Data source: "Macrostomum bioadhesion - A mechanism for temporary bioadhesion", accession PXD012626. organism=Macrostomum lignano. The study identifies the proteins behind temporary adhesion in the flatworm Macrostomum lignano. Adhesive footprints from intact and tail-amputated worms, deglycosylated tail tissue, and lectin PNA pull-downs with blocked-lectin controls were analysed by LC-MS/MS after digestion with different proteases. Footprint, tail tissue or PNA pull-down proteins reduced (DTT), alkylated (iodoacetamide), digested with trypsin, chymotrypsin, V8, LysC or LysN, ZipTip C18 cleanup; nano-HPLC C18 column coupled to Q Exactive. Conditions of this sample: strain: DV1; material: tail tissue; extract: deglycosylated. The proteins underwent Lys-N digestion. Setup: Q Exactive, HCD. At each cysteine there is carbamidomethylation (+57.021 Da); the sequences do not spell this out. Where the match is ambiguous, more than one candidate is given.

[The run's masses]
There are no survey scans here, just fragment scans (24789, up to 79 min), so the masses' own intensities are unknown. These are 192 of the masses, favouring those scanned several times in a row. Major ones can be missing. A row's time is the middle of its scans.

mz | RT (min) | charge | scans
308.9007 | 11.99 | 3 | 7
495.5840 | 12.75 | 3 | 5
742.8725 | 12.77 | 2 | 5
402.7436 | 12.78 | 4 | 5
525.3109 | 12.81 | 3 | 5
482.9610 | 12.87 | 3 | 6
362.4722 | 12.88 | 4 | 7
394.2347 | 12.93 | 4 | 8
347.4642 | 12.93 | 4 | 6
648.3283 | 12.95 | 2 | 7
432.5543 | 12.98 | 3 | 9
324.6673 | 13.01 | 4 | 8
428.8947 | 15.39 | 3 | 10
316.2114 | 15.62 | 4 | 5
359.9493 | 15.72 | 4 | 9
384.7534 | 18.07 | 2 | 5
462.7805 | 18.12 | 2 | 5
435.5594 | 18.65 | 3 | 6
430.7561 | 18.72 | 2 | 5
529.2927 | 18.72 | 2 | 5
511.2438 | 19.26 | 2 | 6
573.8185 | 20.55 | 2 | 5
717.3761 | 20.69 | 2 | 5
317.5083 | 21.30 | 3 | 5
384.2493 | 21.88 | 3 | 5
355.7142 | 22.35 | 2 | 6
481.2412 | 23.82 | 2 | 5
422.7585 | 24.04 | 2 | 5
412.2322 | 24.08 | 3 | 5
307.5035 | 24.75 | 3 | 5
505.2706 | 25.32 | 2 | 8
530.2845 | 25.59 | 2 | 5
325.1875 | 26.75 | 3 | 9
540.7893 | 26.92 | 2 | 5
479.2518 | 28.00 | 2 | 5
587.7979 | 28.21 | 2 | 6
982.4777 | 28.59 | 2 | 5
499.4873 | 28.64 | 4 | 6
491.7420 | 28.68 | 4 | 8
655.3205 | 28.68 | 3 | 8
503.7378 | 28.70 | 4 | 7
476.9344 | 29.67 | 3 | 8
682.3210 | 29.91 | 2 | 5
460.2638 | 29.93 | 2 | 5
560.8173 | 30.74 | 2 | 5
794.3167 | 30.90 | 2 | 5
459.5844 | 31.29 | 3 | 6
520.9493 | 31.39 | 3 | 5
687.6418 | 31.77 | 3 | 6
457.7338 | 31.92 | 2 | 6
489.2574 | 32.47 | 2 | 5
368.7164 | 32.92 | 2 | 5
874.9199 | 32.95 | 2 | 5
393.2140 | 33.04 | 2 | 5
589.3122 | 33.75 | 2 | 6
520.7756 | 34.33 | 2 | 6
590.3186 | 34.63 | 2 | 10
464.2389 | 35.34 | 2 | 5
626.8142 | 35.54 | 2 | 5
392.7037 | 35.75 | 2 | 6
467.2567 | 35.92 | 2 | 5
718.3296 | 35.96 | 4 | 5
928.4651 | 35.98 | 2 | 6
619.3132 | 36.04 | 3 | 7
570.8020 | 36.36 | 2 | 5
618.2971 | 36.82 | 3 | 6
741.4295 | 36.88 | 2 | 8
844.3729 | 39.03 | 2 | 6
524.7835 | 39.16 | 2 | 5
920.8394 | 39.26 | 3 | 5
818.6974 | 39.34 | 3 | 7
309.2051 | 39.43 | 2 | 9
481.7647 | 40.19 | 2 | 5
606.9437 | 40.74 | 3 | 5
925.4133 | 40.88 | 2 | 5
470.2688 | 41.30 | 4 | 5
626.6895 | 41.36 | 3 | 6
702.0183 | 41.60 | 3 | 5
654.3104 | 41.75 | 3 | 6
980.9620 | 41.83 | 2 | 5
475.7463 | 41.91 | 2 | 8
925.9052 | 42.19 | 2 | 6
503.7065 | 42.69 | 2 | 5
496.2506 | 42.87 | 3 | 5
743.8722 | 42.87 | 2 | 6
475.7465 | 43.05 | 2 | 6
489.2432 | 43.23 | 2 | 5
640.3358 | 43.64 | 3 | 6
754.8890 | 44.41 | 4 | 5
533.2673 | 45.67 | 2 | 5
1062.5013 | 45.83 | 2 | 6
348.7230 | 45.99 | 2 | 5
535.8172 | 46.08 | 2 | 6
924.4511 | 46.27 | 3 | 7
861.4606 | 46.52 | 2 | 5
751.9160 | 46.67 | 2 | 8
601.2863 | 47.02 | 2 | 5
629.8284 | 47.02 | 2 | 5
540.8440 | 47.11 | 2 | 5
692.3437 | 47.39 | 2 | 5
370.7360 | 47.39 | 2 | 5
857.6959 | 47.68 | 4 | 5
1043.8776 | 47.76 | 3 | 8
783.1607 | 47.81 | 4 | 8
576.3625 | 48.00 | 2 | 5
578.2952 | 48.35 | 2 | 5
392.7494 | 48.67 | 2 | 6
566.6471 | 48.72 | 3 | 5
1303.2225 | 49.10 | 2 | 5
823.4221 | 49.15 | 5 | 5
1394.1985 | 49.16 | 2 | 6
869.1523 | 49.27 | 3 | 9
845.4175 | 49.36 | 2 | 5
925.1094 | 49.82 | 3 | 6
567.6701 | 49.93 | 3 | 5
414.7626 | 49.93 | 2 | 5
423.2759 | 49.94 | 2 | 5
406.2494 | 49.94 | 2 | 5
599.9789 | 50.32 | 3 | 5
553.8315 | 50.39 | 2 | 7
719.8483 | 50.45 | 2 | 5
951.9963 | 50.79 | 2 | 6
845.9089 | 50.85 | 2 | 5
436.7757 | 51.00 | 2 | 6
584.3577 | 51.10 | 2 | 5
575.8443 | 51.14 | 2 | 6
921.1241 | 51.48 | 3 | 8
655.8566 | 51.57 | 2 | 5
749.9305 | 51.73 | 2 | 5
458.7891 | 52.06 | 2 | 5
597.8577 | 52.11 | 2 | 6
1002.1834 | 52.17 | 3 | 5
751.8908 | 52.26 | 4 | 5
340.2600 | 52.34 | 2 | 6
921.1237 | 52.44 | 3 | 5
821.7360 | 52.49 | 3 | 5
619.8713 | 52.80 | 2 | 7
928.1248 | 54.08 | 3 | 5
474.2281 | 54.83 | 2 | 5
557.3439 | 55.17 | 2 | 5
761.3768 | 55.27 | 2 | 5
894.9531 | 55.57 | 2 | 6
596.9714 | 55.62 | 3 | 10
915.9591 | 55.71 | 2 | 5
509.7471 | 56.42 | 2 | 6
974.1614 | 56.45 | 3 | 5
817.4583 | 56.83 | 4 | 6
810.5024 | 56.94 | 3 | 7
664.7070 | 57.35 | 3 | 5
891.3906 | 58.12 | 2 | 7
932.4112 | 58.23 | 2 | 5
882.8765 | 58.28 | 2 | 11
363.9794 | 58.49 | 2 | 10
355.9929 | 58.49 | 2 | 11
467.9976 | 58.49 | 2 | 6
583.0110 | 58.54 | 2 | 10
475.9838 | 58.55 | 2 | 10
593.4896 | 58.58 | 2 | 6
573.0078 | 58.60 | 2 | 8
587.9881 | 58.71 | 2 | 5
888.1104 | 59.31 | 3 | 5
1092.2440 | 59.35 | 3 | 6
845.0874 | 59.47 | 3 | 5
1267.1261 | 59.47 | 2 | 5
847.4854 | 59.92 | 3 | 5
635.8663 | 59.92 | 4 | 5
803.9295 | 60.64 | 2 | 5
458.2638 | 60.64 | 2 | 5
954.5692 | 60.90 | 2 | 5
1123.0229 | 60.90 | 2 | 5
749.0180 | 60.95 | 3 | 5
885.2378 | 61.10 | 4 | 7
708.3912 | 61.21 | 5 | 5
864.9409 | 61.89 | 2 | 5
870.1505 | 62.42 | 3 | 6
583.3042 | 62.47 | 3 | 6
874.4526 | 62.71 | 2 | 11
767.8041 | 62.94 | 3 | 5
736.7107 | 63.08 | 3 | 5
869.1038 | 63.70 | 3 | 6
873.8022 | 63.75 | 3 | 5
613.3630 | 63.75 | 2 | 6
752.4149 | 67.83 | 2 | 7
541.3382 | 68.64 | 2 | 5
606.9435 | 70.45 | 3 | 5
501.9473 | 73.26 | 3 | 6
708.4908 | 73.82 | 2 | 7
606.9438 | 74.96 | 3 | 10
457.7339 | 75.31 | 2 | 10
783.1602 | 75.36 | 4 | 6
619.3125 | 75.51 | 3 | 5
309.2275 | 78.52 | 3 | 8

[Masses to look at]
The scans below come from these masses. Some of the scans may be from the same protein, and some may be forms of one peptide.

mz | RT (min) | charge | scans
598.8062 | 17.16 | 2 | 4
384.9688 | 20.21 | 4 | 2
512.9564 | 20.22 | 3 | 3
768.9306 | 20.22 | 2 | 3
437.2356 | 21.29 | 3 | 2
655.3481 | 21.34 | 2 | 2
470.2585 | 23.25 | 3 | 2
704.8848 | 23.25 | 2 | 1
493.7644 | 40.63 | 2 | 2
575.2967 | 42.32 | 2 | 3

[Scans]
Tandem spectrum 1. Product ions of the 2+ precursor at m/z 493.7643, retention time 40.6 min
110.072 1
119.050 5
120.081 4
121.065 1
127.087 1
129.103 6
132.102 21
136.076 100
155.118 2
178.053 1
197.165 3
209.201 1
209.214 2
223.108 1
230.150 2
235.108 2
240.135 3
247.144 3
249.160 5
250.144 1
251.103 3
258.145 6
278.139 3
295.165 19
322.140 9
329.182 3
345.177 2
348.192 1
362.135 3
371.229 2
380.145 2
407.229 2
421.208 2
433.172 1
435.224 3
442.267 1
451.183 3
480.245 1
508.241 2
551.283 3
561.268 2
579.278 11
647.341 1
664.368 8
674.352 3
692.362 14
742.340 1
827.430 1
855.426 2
Labelled peaks: 132.102: y1 +I; 295.165: y2 +Y; 258.145: b2 +KE; 345.177: b3 +S; 508.241: b4 +Y; 579.278: b5 +A; 692.362: b6 +I; 855.426: b7 +Y; 240.135: b2-18; 561.268: b5-18; 674.352: b6-18; 230.150: a2; 480.245: a4; 551.283: a5; 664.368: a6; 827.430: a7; 223.108: internal-SY-28; 235.108: internal-YA; 251.103: internal-SY; 322.140: internal-SYA; 348.192: internal-YAI; 362.135: internal-ESY-18; 380.145: internal-ESY; 435.224: internal-SYAI; 451.183: internal-ESYA; 136.076: imm. Y
Best hit: KESYAIYI - secure
From: Histone H2B (A0A1I8IDS8)

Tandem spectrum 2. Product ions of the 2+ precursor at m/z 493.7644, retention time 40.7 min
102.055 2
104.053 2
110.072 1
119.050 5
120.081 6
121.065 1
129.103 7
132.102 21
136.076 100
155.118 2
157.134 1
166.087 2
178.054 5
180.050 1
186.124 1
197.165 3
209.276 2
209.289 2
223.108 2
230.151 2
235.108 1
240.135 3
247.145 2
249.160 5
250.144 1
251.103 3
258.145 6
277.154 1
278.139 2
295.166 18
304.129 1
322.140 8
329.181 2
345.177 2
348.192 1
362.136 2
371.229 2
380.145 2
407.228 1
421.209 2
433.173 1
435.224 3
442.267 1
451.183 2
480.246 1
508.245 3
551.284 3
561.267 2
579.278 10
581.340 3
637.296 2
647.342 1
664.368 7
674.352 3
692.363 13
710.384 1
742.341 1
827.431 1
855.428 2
Same precursor as scan 1 and at about the same time. Shared peaks include that scan's b2, b3, b4, b5, b6, b7, y1 and y2.
Labelled peaks: 132.102: y1 +I; 295.166: y2 +Y; 258.145: b2 +KE; 345.177: b3 +S; 508.245: b4 +Y; 579.278: b5 +A; 692.363: b6 +I; 855.428: b7 +Y; 277.154: y2-18; 240.135: b2-18; 561.267: b5-18; 674.352: b6-18; 230.151: a2; 480.246: a4; 551.284: a5; 664.368: a6; 827.431: a7; 223.108: internal-SY-28; 235.108: internal-YA; 251.103: internal-SY; 304.129: internal-SYA-18; 322.140: internal-SYA; 348.192: internal-YAI; 362.136: internal-ESY-18; 380.145: internal-ESY; 435.224: internal-SYAI; 451.183: internal-ESYA; 102.055: imm. E; 136.076: imm. Y
Best hit: KESYAIYI - secure
From: Histone H2B (A0A1I8IDS8)

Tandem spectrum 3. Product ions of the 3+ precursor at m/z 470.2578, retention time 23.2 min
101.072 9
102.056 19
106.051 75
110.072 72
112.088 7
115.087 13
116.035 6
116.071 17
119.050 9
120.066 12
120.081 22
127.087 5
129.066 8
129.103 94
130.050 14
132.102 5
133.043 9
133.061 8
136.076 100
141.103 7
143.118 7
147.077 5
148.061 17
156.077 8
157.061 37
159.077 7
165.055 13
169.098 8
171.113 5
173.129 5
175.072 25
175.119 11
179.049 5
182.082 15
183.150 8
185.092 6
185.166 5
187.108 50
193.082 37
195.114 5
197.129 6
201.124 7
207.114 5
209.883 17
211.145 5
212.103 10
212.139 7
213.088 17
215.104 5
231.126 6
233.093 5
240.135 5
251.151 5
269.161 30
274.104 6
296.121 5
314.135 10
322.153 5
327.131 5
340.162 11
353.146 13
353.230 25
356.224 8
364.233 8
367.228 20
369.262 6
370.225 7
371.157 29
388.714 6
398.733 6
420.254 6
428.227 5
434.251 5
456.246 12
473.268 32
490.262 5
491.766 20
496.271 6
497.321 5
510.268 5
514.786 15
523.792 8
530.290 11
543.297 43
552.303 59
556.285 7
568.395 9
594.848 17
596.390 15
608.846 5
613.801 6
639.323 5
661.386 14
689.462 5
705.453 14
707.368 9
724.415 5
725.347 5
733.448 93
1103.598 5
Labelled peaks: 106.051: y1 +S; 193.082: y2 +S; 369.262: b3 +VLR; 497.321: b4 +Q; 596.390: b5 +V; 733.448: b6 +H; 367.228: b6^2; 473.268: b8^2 +PD; 523.792: b9^2 +T; 1103.598: b10 +G; 552.303: b10^2; 608.846: b11^2 +I; 175.072: y2-18; 514.786: b9-18^2; 543.297: b10-18^2; 185.166: a2; 568.395: a5; 705.453: a6; 274.104: internal-DTG; 314.135: internal-PDT; 371.157: internal-PDTG; 101.072: imm. Q; 110.072: imm. H; 112.088: imm. R-17
Best hit: VLRQVHPDTGISS - secure
From: Histone H2B (A0A1I8IDS8)

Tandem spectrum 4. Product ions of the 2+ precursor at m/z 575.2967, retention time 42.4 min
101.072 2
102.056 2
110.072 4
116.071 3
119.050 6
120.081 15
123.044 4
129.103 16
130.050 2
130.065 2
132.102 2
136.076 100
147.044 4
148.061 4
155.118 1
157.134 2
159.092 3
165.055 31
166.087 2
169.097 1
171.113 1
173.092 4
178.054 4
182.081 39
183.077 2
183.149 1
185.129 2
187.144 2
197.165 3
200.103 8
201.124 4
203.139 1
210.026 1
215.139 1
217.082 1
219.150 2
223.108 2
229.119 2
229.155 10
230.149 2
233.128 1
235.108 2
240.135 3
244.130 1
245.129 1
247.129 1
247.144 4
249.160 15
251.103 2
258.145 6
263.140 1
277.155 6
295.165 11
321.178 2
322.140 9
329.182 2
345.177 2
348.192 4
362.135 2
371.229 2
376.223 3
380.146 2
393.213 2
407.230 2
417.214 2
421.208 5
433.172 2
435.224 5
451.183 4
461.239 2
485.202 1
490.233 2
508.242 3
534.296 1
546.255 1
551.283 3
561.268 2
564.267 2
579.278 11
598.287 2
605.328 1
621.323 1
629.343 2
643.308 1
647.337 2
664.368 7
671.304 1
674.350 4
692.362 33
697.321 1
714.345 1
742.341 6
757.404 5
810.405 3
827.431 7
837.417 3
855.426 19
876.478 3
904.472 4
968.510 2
Relative to scan 2, this peptide measures about 163.06 Da heavier. The peaks in common include scan 2's b2, b3, b4, b5, b6 and b7. Shifted by that mass: scan 2's y1 to 295.165 (y2 here).
Labelled peaks: 182.081: y1 +Y; 295.165: y2 +I; 258.145: b2 +KE; 345.177: b3 +S; 508.242: b4 +Y; 579.278: b5 +A; 692.362: b6 +I; 855.426: b7 +Y; 968.510: b8 +I; 277.155: y2-18; 240.135: b2-18; 490.233: b4-18; 561.268: b5-18; 674.350: b6-18; 837.417: b7-18; 230.149: a2; 551.283: a5; 664.368: a6; 827.431: a7; 157.134: internal-AI-28; 185.129: internal-AI; 217.082: internal-ES; 223.108: internal-SY-28; 235.108: internal-YA; 251.103: internal-SY; 322.140: internal-SYA; 348.192: internal-YAI; 362.135: internal-ESY-18; 380.146: internal-ESY; 435.224: internal-SYAI; 451.183: internal-ESYA; 102.056: imm. E; 136.076: imm. Y
Best hit: KESYAIYIY - secure
From: Histone H2B (A0A1I8IDS8)

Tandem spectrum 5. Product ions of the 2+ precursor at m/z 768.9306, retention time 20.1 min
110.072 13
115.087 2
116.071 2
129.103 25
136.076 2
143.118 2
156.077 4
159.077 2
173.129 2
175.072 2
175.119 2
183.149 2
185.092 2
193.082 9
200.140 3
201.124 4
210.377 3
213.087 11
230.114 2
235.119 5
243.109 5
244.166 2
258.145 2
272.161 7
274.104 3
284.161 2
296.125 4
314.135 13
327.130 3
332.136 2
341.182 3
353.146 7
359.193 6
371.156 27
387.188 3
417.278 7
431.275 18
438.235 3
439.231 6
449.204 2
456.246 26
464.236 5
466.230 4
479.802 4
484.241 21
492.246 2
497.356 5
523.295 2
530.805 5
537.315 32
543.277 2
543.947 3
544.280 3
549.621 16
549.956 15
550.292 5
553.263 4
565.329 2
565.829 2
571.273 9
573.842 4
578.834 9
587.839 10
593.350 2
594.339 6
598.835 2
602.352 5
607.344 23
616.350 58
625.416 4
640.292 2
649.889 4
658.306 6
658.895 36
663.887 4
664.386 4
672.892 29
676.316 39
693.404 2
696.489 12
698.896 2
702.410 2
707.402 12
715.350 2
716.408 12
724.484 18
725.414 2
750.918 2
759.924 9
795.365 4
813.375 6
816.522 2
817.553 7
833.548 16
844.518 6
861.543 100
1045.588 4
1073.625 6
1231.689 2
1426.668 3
Relative to scan 3, the neutral mass is about 128.10 Da heavier. Recurring here: that scan's y2. Shifted by that mass, divided by the ion's charge: scan 3's b3 to 497.356 (b4 here), b4 to 625.416 (b5 here), b5 to 724.484 (b6 here), b6 to 861.543 (b7 here), b6^2 to 431.275 (b7^2 here).
Labelled peaks: 193.082: y2 +SS; 464.236: y5 +TGI; 676.316: y7 +PD; 813.375: y8 +H; 497.356: b4; 625.416: b5 +Q; 724.484: b6 +V; 861.543: b7 +H; 431.275: b7^2; 479.802: b8^2 +P; 1073.625: b9 +D; 537.315: b9^2; 587.839: b10^2 +T; 1231.689: b11 +G; 616.350: b11^2; 672.892: b12^2 +I; 716.408: b13^2 +S; 175.072: y2-18; 658.306: y7-18; 795.365: y8-18; 844.518: b7-17; 578.834: b10-18^2; 607.344: b11-18^2; 663.887: b12-18^2; 707.402: b13-18^2; 696.489: a6; 833.548: a7; 759.924: parent-18^2; 159.077: internal-TG; 173.129: internal-IS-28; 185.092: internal-PD-28; 201.124: internal-IS; 213.087: internal-PD; 235.119: internal-HP; 258.145: internal-GIS; 272.161: internal-TGI; 274.104: internal-DTG; 296.125: internal-PDT-18; 314.135: internal-PDT; 359.193: internal-TGIS; 371.156: internal-PDTG; 387.188: internal-DTGI; 484.241: internal-PDTGI; 571.273: internal-PDTGIS; 110.072: imm. H; 664.386: b12-18^2 M+1
Best hit: KVLRQVHPDTGISS - secure
From: Histone H2B (A0A1I8IDS8)

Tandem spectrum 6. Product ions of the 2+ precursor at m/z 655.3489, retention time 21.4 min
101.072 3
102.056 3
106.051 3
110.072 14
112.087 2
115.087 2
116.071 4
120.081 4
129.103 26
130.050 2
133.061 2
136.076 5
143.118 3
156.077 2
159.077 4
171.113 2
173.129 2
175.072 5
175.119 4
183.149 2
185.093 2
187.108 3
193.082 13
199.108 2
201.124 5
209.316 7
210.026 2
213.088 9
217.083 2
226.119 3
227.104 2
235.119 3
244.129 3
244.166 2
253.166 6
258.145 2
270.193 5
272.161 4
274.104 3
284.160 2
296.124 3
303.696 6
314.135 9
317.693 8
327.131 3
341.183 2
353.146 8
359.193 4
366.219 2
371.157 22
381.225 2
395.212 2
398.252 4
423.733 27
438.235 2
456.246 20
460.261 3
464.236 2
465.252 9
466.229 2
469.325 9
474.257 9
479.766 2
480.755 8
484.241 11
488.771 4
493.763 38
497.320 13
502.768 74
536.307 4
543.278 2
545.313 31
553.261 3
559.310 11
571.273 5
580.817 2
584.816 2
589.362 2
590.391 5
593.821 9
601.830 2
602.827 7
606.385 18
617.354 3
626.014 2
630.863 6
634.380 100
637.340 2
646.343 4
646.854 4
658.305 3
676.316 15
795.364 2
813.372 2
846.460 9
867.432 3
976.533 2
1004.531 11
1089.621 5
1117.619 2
Against scan 3, the neutral mass is about 99.07 Da lighter. Recurring here: scan 3's y1 and y2. Moved by the same mass, divided by the ion's charge: scan 3's b3 to 270.193 (b2 here), b4 to 398.252 (b3 here), b5 to 497.320 (b4 here), b6 to 634.380 (b5 here), b8^2 to 423.733 (b7^2 here).
Labelled peaks: 106.051: y1 +S; 193.082: y2 +S; 464.236: y5 +TGI; 676.316: y7 +PD; 813.372: y8 +H; 270.193: b2 +LR; 398.252: b3 +Q; 497.320: b4 +V; 634.380: b5 +H; 366.219: b6^2 +P; 846.460: b7 +D; 423.733: b7^2; 474.257: b8^2 +T; 1004.531: b9 +G; 502.768: b9^2; 1117.619: b10 +I; 559.310: b10^2; 602.827: b11^2 +S; 175.072: y2-18; 658.305: y7-18; 795.364: y8-18; 253.166: b2-17; 381.225: b3-17; 617.354: b5-17; 465.252: b8-18^2; 493.763: b9-18^2; 593.821: b11-18^2; 469.325: a4; 606.385: a5; 976.533: a9; 1089.621: a10; 646.343: parent-18^2; 143.118: internal-GI-28; 159.077: internal-TG; 171.113: internal-GI; 173.129: internal-IS-28; 185.093: internal-PD-28; 201.124: internal-IS; 213.088: internal-PD; 217.083: internal-DT; 235.119: internal-HP; 258.145: internal-GIS; 272.161: internal-TGI; 274.104: internal-DTG; 296.124: internal-PDT-18; 314.135: internal-PDT; 359.193: internal-TGIS; 371.157: internal-PDTG; 484.241: internal-PDTGI; 571.273: internal-PDTGIS; 101.072: imm. Q; 110.072: imm. H; 112.087: imm. R-17
Best hit: LRQVHPDTGISS - secure
From: Histone H2B (A0A1I8IDS8)

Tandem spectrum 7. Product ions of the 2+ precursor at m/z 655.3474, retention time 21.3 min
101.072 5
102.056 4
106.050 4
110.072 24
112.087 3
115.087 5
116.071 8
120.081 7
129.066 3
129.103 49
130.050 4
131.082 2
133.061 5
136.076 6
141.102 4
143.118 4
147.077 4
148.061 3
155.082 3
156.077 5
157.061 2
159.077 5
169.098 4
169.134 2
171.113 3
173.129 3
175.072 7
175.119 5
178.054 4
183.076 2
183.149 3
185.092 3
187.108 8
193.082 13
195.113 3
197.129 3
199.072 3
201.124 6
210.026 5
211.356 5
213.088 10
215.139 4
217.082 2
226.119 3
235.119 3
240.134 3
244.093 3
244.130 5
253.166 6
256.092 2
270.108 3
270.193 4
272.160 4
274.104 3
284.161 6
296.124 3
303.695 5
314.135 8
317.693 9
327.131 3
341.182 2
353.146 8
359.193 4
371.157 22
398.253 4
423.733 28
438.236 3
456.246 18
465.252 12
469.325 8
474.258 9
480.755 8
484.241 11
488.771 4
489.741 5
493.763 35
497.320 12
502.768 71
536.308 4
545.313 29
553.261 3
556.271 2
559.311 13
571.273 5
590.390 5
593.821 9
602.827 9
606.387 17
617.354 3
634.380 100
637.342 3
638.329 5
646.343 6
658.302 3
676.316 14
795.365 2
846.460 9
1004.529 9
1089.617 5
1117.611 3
The same precursor as scan 6 and at about the same time. Recurring here: scan 6's b9, b9^2, b10, b10^2, b11^2, y1, y2 and y7.
Labelled peaks: 106.050: y1 +S; 193.082: y2 +S; 676.316: y7; 270.193: b2 +LR; 398.253: b3 +Q; 497.320: b4 +V; 634.380: b5 +H; 846.460: b7 +PD; 423.733: b7^2; 474.258: b8^2 +T; 1004.529: b9 +G; 502.768: b9^2; 1117.611: b10 +I; 559.311: b10^2; 602.827: b11^2 +S; 175.072: y2-18; 658.302: y7-18; 795.365: y8-18; 253.166: b2-17; 617.354: b5-17; 465.252: b8-18^2; 493.763: b9-18^2; 593.821: b11-18^2; 469.325: a4; 606.387: a5; 1089.617: a10; 646.343: parent-18^2; 131.082: internal-TG-28; 143.118: internal-GI-28; 159.077: internal-TG; 171.113: internal-GI; 173.129: internal-IS-28; 185.092: internal-PD-28; 199.072: internal-DT-18; 201.124: internal-IS; 213.088: internal-PD; 217.082: internal-DT; 235.119: internal-HP; 256.092: internal-DTG-18; 272.160: internal-TGI; 274.104: internal-DTG; 296.124: internal-PDT-18; 314.135: internal-PDT; 359.193: internal-TGIS; 371.157: internal-PDTG; 484.241: internal-PDTGI; 571.273: internal-PDTGIS; 101.072: imm. Q; 110.072: imm. H; 112.087: imm. R-17
Best hit: LRQVHPDTGISS - secure
From: Histone H2B (A0A1I8IDS8)

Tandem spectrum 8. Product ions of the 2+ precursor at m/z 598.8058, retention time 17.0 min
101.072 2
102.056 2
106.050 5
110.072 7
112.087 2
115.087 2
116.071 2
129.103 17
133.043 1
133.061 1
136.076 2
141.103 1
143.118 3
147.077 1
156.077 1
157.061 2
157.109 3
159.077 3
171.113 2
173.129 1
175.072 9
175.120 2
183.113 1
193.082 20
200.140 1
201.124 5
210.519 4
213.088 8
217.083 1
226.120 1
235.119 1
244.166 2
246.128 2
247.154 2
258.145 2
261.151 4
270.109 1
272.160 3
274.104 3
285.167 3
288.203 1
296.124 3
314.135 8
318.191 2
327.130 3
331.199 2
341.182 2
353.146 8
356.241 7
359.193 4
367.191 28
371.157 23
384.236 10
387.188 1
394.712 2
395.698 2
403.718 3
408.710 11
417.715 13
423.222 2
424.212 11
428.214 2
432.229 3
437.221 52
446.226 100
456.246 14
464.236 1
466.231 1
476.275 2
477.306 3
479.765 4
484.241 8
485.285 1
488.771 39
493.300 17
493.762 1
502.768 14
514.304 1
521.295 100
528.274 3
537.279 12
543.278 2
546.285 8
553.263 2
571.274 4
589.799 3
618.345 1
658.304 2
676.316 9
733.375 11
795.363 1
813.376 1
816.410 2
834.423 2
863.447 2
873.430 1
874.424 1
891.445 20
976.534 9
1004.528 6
Against scan 7, the neutral mass is about 113.08 Da lighter. Recurring here: that scan's y1, y2 and y7. Shifted by that mass, divided by the ion's charge: that scan's b3 to 285.167 (b2 here), b4 to 384.236 (b3 here), b5 to 521.295 (b4 here), b7 to 733.375 (b6 here), b7^2 to 367.191 (b6^2 here).
Labelled peaks: 106.050: y1 +S; 193.082: y2 +S; 464.236: y5 +TGI; 676.316: y7 +PD; 813.376: y8 +H; 285.167: b2 +RQ; 384.236: b3 +V; 521.295: b4 +H; 618.345: b5 +P; 733.375: b6 +D; 367.191: b6^2; 834.423: b7 +T; 417.715: b7^2; 891.445: b8 +G; 446.226: b8^2; 1004.528: b9 +I; 502.768: b9^2; 546.285: b10^2 +S; 175.072: y2-18; 658.304: y7-18; 795.363: y8-18; 816.410: b7-18; 408.710: b7-18^2; 873.430: b8-18; 874.424: b8-17; 437.221: b8-18^2; 493.762: b9-18^2; 537.279: b10-18^2; 356.241: a3; 493.300: a4; 863.447: a8; 976.534: a9; 589.799: parent-18^2; 143.118: internal-GI-28; 159.077: internal-TG; 171.113: internal-GI; 173.129: internal-IS-28; 183.113: internal-IS-18; 201.124: internal-IS; 213.088: internal-PD; 217.083: internal-DT; 235.119: internal-HP; 258.145: internal-GIS; 272.160: internal-TGI; 274.104: internal-DTG; 296.124: internal-PDT-18; 314.135: internal-PDT; 359.193: internal-TGIS; 371.157: internal-PDTG; 387.188: internal-DTGI; 484.241: internal-PDTGI; 571.274: internal-PDTGIS; 101.072: imm. Q; 110.072: imm. H; 112.087: imm. R-17
Best hit: RQVHPDTGISS - secure
From: Histone H2B (A0A1I8IDS8)

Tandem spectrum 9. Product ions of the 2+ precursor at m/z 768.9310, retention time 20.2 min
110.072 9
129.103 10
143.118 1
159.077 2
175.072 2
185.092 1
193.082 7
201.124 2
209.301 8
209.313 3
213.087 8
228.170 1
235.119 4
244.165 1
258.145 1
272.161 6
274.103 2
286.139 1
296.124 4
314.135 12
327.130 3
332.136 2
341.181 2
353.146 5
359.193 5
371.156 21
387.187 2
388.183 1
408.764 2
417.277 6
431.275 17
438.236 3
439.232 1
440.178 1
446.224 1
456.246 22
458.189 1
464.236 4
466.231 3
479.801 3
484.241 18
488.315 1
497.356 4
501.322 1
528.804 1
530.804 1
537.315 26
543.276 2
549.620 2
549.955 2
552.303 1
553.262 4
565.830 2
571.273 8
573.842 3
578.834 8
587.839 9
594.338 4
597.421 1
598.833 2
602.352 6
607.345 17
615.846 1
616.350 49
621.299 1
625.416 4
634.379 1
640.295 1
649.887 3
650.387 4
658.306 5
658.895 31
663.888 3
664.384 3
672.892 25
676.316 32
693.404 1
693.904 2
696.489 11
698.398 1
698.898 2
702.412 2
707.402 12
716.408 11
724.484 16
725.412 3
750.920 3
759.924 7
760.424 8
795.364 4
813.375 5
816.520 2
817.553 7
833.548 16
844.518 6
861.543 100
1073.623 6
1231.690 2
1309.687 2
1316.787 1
The same precursor as scan 5 and at about the same time. Shared peaks include that scan's b11, b11^2, b12^2, b13^2, y2, y5, y7 and y8.
Labelled peaks: 193.082: y2 +SS; 464.236: y5 +TGI; 676.316: y7 +PD; 813.375: y8 +H; 1309.687: y12; 228.170: b2 +KV; 497.356: b4 +LR; 625.416: b5 +Q; 724.484: b6 +V; 861.543: b7 +H; 431.275: b7^2; 479.801: b8^2 +P; 1073.623: b9 +D; 537.315: b9^2; 587.839: b10^2 +T; 1231.690: b11 +G; 616.350: b11^2; 672.892: b12^2 +I; 716.408: b13^2 +S; 175.072: y2-18; 446.224: y5-18; 658.306: y7-18; 795.364: y8-18; 844.518: b7-17; 528.804: b9-17^2; 578.834: b10-18^2; 607.345: b11-18^2; 663.888: b12-18^2; 664.384: b12-17^2; 707.402: b13-18^2; 597.421: a5; 696.489: a6; 833.548: a7; 759.924: parent-18^2; 159.077: internal-TG; 185.092: internal-PD-28; 201.124: internal-IS; 213.087: internal-PD; 235.119: internal-HP; 258.145: internal-GIS; 272.161: internal-TGI; 274.103: internal-DTG; 296.124: internal-PDT-18; 314.135: internal-PDT; 359.193: internal-TGIS; 371.156: internal-PDTG; 387.187: internal-DTGI; 484.241: internal-PDTGI; 571.273: internal-PDTGIS; 110.072: imm. H; 760.424: parent-18^2 M+1
Best hit: KVLRQVHPDTGISS - secure
From: Histone H2B (A0A1I8IDS8)

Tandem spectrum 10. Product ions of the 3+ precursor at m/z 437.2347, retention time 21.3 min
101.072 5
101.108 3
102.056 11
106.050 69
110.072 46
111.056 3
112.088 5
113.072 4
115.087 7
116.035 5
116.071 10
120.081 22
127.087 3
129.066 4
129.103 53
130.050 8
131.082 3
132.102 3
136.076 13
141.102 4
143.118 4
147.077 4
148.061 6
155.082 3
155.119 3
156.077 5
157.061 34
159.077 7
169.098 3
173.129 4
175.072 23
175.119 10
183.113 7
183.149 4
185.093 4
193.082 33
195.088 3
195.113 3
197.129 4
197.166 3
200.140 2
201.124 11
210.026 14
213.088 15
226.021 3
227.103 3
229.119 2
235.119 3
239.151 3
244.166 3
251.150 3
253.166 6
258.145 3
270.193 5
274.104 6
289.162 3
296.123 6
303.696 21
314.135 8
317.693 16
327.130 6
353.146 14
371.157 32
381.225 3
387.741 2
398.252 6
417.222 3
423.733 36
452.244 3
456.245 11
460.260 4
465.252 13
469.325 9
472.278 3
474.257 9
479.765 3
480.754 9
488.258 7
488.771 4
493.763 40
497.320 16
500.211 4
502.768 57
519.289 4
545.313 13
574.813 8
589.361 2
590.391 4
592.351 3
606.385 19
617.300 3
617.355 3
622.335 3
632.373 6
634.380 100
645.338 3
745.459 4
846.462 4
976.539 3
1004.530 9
Same neutral mass as scan 6, in a different charge state and at about the same time. Recurring here: scan 6's b5, b7, b7^2, b8^2, b9, b9^2, y1 and y2.
Labelled peaks: 106.050: y1 +S; 193.082: y2 +S; 270.193: b2 +LR; 398.252: b3 +Q; 497.320: b4 +V; 634.380: b5 +H; 317.693: b5^2; 846.462: b7 +PD; 423.733: b7^2; 474.257: b8^2 +T; 1004.530: b9 +G; 502.768: b9^2; 175.072: y2-18; 253.166: b2-17; 127.087: b2-17^2; 381.225: b3-17; 617.355: b5-17; 465.252: b8-18^2; 493.763: b9-18^2; 469.325: a4; 606.385: a5; 976.539: a9; 131.082: internal-TG-28; 159.077: internal-TG; 173.129: internal-IS-28; 183.113: internal-IS-18; 185.093: internal-PD-28; 201.124: internal-IS; 213.088: internal-PD; 235.119: internal-HP; 258.145: internal-GIS; 274.104: internal-DTG; 296.123: internal-PDT-18; 314.135: internal-PDT; 371.157: internal-PDTG; 101.072: imm. Q; 110.072: imm. H; 112.088: imm. R-17
Best hit: LRQVHPDTGISS - secure
From: Histone H2B (A0A1I8IDS8)

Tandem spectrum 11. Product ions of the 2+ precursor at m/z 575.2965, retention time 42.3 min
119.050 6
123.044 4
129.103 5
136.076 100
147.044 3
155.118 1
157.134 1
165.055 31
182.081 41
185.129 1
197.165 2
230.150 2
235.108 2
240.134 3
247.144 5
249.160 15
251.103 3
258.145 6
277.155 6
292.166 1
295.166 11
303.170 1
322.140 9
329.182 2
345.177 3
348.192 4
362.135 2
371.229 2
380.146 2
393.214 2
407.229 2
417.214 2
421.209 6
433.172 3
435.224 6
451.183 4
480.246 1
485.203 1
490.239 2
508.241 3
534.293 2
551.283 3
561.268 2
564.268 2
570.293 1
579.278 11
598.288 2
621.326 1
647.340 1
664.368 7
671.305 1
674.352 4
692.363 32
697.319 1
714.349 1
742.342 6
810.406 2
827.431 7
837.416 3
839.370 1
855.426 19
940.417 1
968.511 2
The same precursor as scan 4 and at about the same time. Recurring here: that scan's b3, b4, b5, b6, b7, b8, y1 and y2.
Labelled peaks: 182.081: y1 +Y; 295.166: y2 +I; 258.145: b2 +KE; 345.177: b3 +S; 508.241: b4 +Y; 579.278: b5 +A; 692.363: b6 +I; 855.426: b7 +Y; 968.511: b8 +I; 277.155: y2-18; 240.134: b2-18; 561.268: b5-18; 674.352: b6-18; 837.416: b7-18; 230.150: a2; 480.246: a4; 551.283: a5; 664.368: a6; 827.431: a7; 157.134: internal-AI-28; 185.129: internal-AI; 235.108: internal-YA; 251.103: internal-SY; 322.140: internal-SYA; 348.192: internal-YAI; 362.135: internal-ESY-18; 380.146: internal-ESY; 435.224: internal-SYAI; 451.183: internal-ESYA; 136.076: imm. Y
Best hit: KESYAIYIY - secure
From: Histone H2B (A0A1I8IDS8)

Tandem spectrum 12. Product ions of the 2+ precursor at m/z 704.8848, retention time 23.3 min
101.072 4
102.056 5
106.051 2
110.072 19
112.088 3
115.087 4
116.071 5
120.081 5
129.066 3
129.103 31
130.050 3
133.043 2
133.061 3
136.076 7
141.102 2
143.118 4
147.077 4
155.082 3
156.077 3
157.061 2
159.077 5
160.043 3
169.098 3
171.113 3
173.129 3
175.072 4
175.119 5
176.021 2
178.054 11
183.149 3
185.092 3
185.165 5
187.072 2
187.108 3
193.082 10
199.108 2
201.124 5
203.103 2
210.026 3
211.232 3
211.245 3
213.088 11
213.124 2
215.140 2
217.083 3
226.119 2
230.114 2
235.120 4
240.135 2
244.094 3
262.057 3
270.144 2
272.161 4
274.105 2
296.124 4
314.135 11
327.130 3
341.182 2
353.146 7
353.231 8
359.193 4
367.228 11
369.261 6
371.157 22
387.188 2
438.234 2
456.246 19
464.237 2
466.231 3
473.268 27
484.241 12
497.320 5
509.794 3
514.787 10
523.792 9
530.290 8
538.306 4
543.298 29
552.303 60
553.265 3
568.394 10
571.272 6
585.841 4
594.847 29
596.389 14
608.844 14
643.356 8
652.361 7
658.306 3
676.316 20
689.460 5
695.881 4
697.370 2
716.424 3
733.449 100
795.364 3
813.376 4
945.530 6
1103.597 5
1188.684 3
Same neutral mass as scan 3, in a different charge state and at about the same time. The peaks in common include scan 3's b6^2, b8^2, b9^2, b10, b10^2, b11^2, y1 and y2.
Labelled peaks: 106.051: y1 +S; 193.082: y2 +S; 464.237: y5 +TGI; 676.316: y7 +PD; 813.376: y8 +H; 369.261: b3 +VLR; 497.320: b4 +Q; 596.389: b5 +V; 733.449: b6 +H; 367.228: b6^2; 945.530: b8 +PD; 473.268: b8^2; 523.792: b9^2 +T; 1103.597: b10 +G; 552.303: b10^2; 608.844: b11^2 +I; 652.361: b12^2 +S; 175.072: y2-18; 658.306: y7-18; 795.364: y8-18; 716.424: b6-17; 514.787: b9-18^2; 543.298: b10-18^2; 643.356: b12-18^2; 185.165: a2; 568.394: a5; 695.881: parent-18^2; 143.118: internal-GI-28; 159.077: internal-TG; 171.113: internal-GI; 173.129: internal-IS-28; 185.092: internal-PD-28; 201.124: internal-IS; 213.088: internal-PD; 217.083: internal-DT; 235.120: internal-HP; 272.161: internal-TGI; 274.105: internal-DTG; 296.124: internal-PDT-18; 314.135: internal-PDT; 359.193: internal-TGIS; 371.157: internal-PDTG; 387.188: internal-DTGI; 484.241: internal-PDTGI; 571.272: internal-PDTGIS; 101.072: imm. Q; 110.072: imm. H; 112.088: imm. R-17
Best hit: VLRQVHPDTGISS - secure
From: Histone H2B (A0A1I8IDS8)

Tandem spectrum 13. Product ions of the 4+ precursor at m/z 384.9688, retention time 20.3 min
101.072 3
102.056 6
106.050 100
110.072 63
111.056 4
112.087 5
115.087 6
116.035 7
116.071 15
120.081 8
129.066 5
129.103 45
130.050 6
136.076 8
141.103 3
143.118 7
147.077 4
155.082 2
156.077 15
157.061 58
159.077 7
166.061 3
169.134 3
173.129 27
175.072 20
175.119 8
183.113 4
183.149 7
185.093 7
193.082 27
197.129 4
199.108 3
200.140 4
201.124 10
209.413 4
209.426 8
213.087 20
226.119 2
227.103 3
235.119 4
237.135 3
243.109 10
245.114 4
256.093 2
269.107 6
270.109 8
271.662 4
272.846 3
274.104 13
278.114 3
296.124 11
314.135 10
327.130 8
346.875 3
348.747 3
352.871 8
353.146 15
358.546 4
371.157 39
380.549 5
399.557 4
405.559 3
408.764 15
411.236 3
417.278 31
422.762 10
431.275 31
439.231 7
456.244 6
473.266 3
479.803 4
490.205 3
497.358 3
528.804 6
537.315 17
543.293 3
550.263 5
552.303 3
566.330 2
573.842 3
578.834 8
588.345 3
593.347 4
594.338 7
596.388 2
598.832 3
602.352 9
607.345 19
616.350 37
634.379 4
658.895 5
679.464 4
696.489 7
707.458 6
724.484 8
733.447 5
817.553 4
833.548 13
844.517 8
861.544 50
The same neutral mass as scan 5, in a different charge state and at about the same time. Recurring here: scan 5's b4, b6, b7, b7^2, b8^2, b9^2, b11^2 and y2.
Labelled peaks: 106.050: y1 +S; 193.082: y2 +S; 497.358: b4; 724.484: b6 +QV; 861.544: b7 +H; 431.275: b7^2; 479.803: b8^2 +P; 537.315: b9^2 +D; 358.546: b9^3; 616.350: b11^2 +TG; 411.236: b11^3; 175.072: y2-18; 707.458: b6-17; 844.517: b7-17; 422.762: b7-17^2; 528.804: b9-17^2; 578.834: b10-18^2; 607.345: b11-18^2; 696.489: a6; 833.548: a7; 256.093: internal-DTG-18; 274.104: internal-DTG; 296.124: internal-PDT-18; 314.135: internal-PDT; 371.157: internal-PDTG; 101.072: imm. Q; 110.072: imm. H; 112.087: imm. R-17
Best hit: KVLRQVHPDTGISS - secure
From: Histone H2B (A0A1I8IDS8)

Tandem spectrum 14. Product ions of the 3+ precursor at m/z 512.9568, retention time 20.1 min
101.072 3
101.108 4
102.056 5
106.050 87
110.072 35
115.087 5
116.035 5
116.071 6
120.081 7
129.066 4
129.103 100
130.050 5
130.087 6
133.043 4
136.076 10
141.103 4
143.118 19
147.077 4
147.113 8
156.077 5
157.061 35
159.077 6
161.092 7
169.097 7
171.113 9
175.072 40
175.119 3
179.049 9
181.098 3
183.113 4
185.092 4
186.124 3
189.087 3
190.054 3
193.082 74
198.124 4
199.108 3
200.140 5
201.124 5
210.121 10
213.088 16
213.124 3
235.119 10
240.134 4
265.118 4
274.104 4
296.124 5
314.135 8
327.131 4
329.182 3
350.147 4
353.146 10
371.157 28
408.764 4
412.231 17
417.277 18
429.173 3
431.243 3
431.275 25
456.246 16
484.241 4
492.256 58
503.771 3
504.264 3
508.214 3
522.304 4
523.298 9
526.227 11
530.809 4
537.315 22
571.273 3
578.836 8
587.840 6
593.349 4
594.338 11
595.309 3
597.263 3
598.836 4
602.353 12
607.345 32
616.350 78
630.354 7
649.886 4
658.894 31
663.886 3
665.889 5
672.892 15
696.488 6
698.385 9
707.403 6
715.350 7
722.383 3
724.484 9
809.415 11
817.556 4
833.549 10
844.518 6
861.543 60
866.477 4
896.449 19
Same neutral mass as scan 9, in a different charge state and at about the same time. The peaks in common include that scan's b6, b7, b7^2, b9^2, b10^2, b11^2, b12^2 and y2.
Labelled peaks: 106.050: y1 +S; 193.082: y2 +S; 724.484: b6; 861.543: b7 +H; 431.275: b7^2; 537.315: b9^2 +PD; 587.840: b10^2 +T; 616.350: b11^2 +G; 672.892: b12^2 +I; 175.072: y2-18; 844.518: b7-17; 578.836: b10-18^2; 607.345: b11-18^2; 663.886: b12-18^2; 707.403: b13-18^2; 101.108: a1; 696.488: a6; 833.549: a7; 143.118: internal-GI-28; 159.077: internal-TG; 171.113: internal-GI; 183.113: internal-IS-18; 185.092: internal-PD-28; 201.124: internal-IS; 213.088: internal-PD; 235.119: internal-HP; 274.104: internal-DTG; 296.124: internal-PDT-18; 314.135: internal-PDT; 350.147: internal-HPD; 371.157: internal-PDTG; 484.241: internal-PDTGI; 571.273: internal-PDTGIS; 101.072: imm. Q; 110.072: imm. H
Best hit: KVLRQVHPDTGISS - secure
From: Histone H2B (A0A1I8IDS8)

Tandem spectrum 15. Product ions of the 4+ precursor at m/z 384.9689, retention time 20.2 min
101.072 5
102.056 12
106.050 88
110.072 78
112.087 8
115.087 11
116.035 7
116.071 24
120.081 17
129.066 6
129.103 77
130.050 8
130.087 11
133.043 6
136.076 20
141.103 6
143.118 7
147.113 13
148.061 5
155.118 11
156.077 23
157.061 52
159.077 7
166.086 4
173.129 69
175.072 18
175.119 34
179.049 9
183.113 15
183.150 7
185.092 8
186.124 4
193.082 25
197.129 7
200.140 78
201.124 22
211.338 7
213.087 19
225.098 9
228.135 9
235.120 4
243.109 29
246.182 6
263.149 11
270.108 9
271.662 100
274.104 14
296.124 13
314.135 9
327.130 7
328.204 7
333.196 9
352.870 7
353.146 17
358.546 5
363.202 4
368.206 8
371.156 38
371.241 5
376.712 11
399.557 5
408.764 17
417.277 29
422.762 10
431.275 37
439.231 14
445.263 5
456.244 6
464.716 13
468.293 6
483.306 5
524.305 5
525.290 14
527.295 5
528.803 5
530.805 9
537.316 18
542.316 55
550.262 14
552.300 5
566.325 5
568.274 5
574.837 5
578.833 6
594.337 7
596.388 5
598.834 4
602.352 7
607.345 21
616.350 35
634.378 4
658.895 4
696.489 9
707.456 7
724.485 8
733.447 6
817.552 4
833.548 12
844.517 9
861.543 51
The same neutral mass as scan 5, at another charge and at about the same time. Shared peaks include that scan's b6, b7, b7^2, b9^2, b11^2 and y2.
Labelled peaks: 106.050: y1 +S; 193.082: y2 +S; 724.485: b6; 861.543: b7 +H; 431.275: b7^2; 537.316: b9^2 +PD; 358.546: b9^3; 616.350: b11^2 +TG; 175.072: y2-18; 707.456: b6-17; 844.517: b7-17; 422.762: b7-17^2; 528.803: b9-17^2; 578.833: b10-18^2; 607.345: b11-18^2; 696.489: a6; 833.548: a7; 274.104: internal-DTG; 296.124: internal-PDT-18; 314.135: internal-PDT; 371.156: internal-PDTG; 101.072: imm. Q; 110.072: imm. H; 112.087: imm. R-17
Best hit: KVLRQVHPDTGISS - probable
From: Histone H2B (A0A1I8IDS8)

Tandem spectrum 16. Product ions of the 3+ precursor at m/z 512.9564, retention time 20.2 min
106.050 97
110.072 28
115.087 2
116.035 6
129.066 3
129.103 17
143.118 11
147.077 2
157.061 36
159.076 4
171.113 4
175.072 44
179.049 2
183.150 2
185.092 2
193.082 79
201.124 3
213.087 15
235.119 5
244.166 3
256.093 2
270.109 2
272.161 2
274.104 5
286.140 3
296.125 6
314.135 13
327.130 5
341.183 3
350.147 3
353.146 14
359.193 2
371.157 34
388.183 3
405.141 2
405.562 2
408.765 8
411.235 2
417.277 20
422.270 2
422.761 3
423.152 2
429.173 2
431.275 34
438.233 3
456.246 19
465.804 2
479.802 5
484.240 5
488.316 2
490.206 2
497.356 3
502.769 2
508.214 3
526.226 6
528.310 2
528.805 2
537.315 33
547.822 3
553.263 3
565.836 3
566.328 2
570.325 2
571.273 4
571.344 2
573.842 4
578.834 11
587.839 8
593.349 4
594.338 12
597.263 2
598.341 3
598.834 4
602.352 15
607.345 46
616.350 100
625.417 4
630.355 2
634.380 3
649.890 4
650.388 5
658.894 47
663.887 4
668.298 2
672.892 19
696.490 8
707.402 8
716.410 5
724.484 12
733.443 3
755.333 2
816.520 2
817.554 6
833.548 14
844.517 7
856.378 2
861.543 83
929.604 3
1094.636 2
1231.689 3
Same neutral mass as scan 9, in a different charge state and at about the same time. Shared peaks include scan 9's b8^2, b9^2, b10^2, b11, b11^2, b12^2, b13^2 and y2.
Labelled peaks: 106.050: y1 +S; 193.082: y2 +S; 497.356: b4; 625.417: b5 +Q; 724.484: b6 +V; 861.543: b7 +H; 431.275: b7^2; 479.802: b8^2 +P; 537.315: b9^2 +D; 587.839: b10^2 +T; 1231.689: b11 +G; 616.350: b11^2; 672.892: b12^2 +I; 716.410: b13^2 +S; 175.072: y2-18; 844.517: b7-17; 422.270: b7-18^2; 422.761: b7-17^2; 528.310: b9-18^2; 528.805: b9-17^2; 578.834: b10-18^2; 607.345: b11-18^2; 663.887: b12-18^2; 707.402: b13-18^2; 696.490: a6; 833.548: a7; 143.118: internal-GI-28; 159.076: internal-TG; 171.113: internal-GI; 185.092: internal-PD-28; 201.124: internal-IS; 213.087: internal-PD; 235.119: internal-HP; 256.093: internal-DTG-18; 272.161: internal-TGI; 274.104: internal-DTG; 296.125: internal-PDT-18; 314.135: internal-PDT; 350.147: internal-HPD; 359.193: internal-TGIS; 371.157: internal-PDTG; 484.240: internal-PDTGI; 571.273: internal-PDTGIS; 110.072: imm. H
Best hit: KVLRQVHPDTGISS - secure
From: Histone H2B (A0A1I8IDS8)

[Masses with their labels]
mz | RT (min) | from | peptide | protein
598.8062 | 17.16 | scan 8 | RQVHPDTGISS | Histone H2B (A0A1I8IDS8)
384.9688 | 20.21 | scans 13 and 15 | KVLRQVHPDTGISS | Histone H2B (A0A1I8IDS8)
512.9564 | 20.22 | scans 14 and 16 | KVLRQVHPDTGISS | Histone H2B (A0A1I8IDS8)
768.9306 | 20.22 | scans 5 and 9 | KVLRQVHPDTGISS | Histone H2B (A0A1I8IDS8)
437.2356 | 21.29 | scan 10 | LRQVHPDTGISS | Histone H2B (A0A1I8IDS8)
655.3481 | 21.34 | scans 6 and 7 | LRQVHPDTGISS | Histone H2B (A0A1I8IDS8)
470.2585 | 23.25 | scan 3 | VLRQVHPDTGISS | Histone H2B (A0A1I8IDS8)
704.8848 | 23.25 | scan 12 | VLRQVHPDTGISS | Histone H2B (A0A1I8IDS8)
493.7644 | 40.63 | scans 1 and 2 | KESYAIYI | Histone H2B (A0A1I8IDS8)
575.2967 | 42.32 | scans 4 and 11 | KESYAIYIY | Histone H2B (A0A1I8IDS8)

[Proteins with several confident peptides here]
- Scans 1, 2, 3, 4, 5, 6, 7, 8, 9, 10, 11, 12, 13, 14, 15 and 16: 6 peptides of Histone H2B (A0A1I8IDS8). These scans cover residues 249-271 of its 565 residues.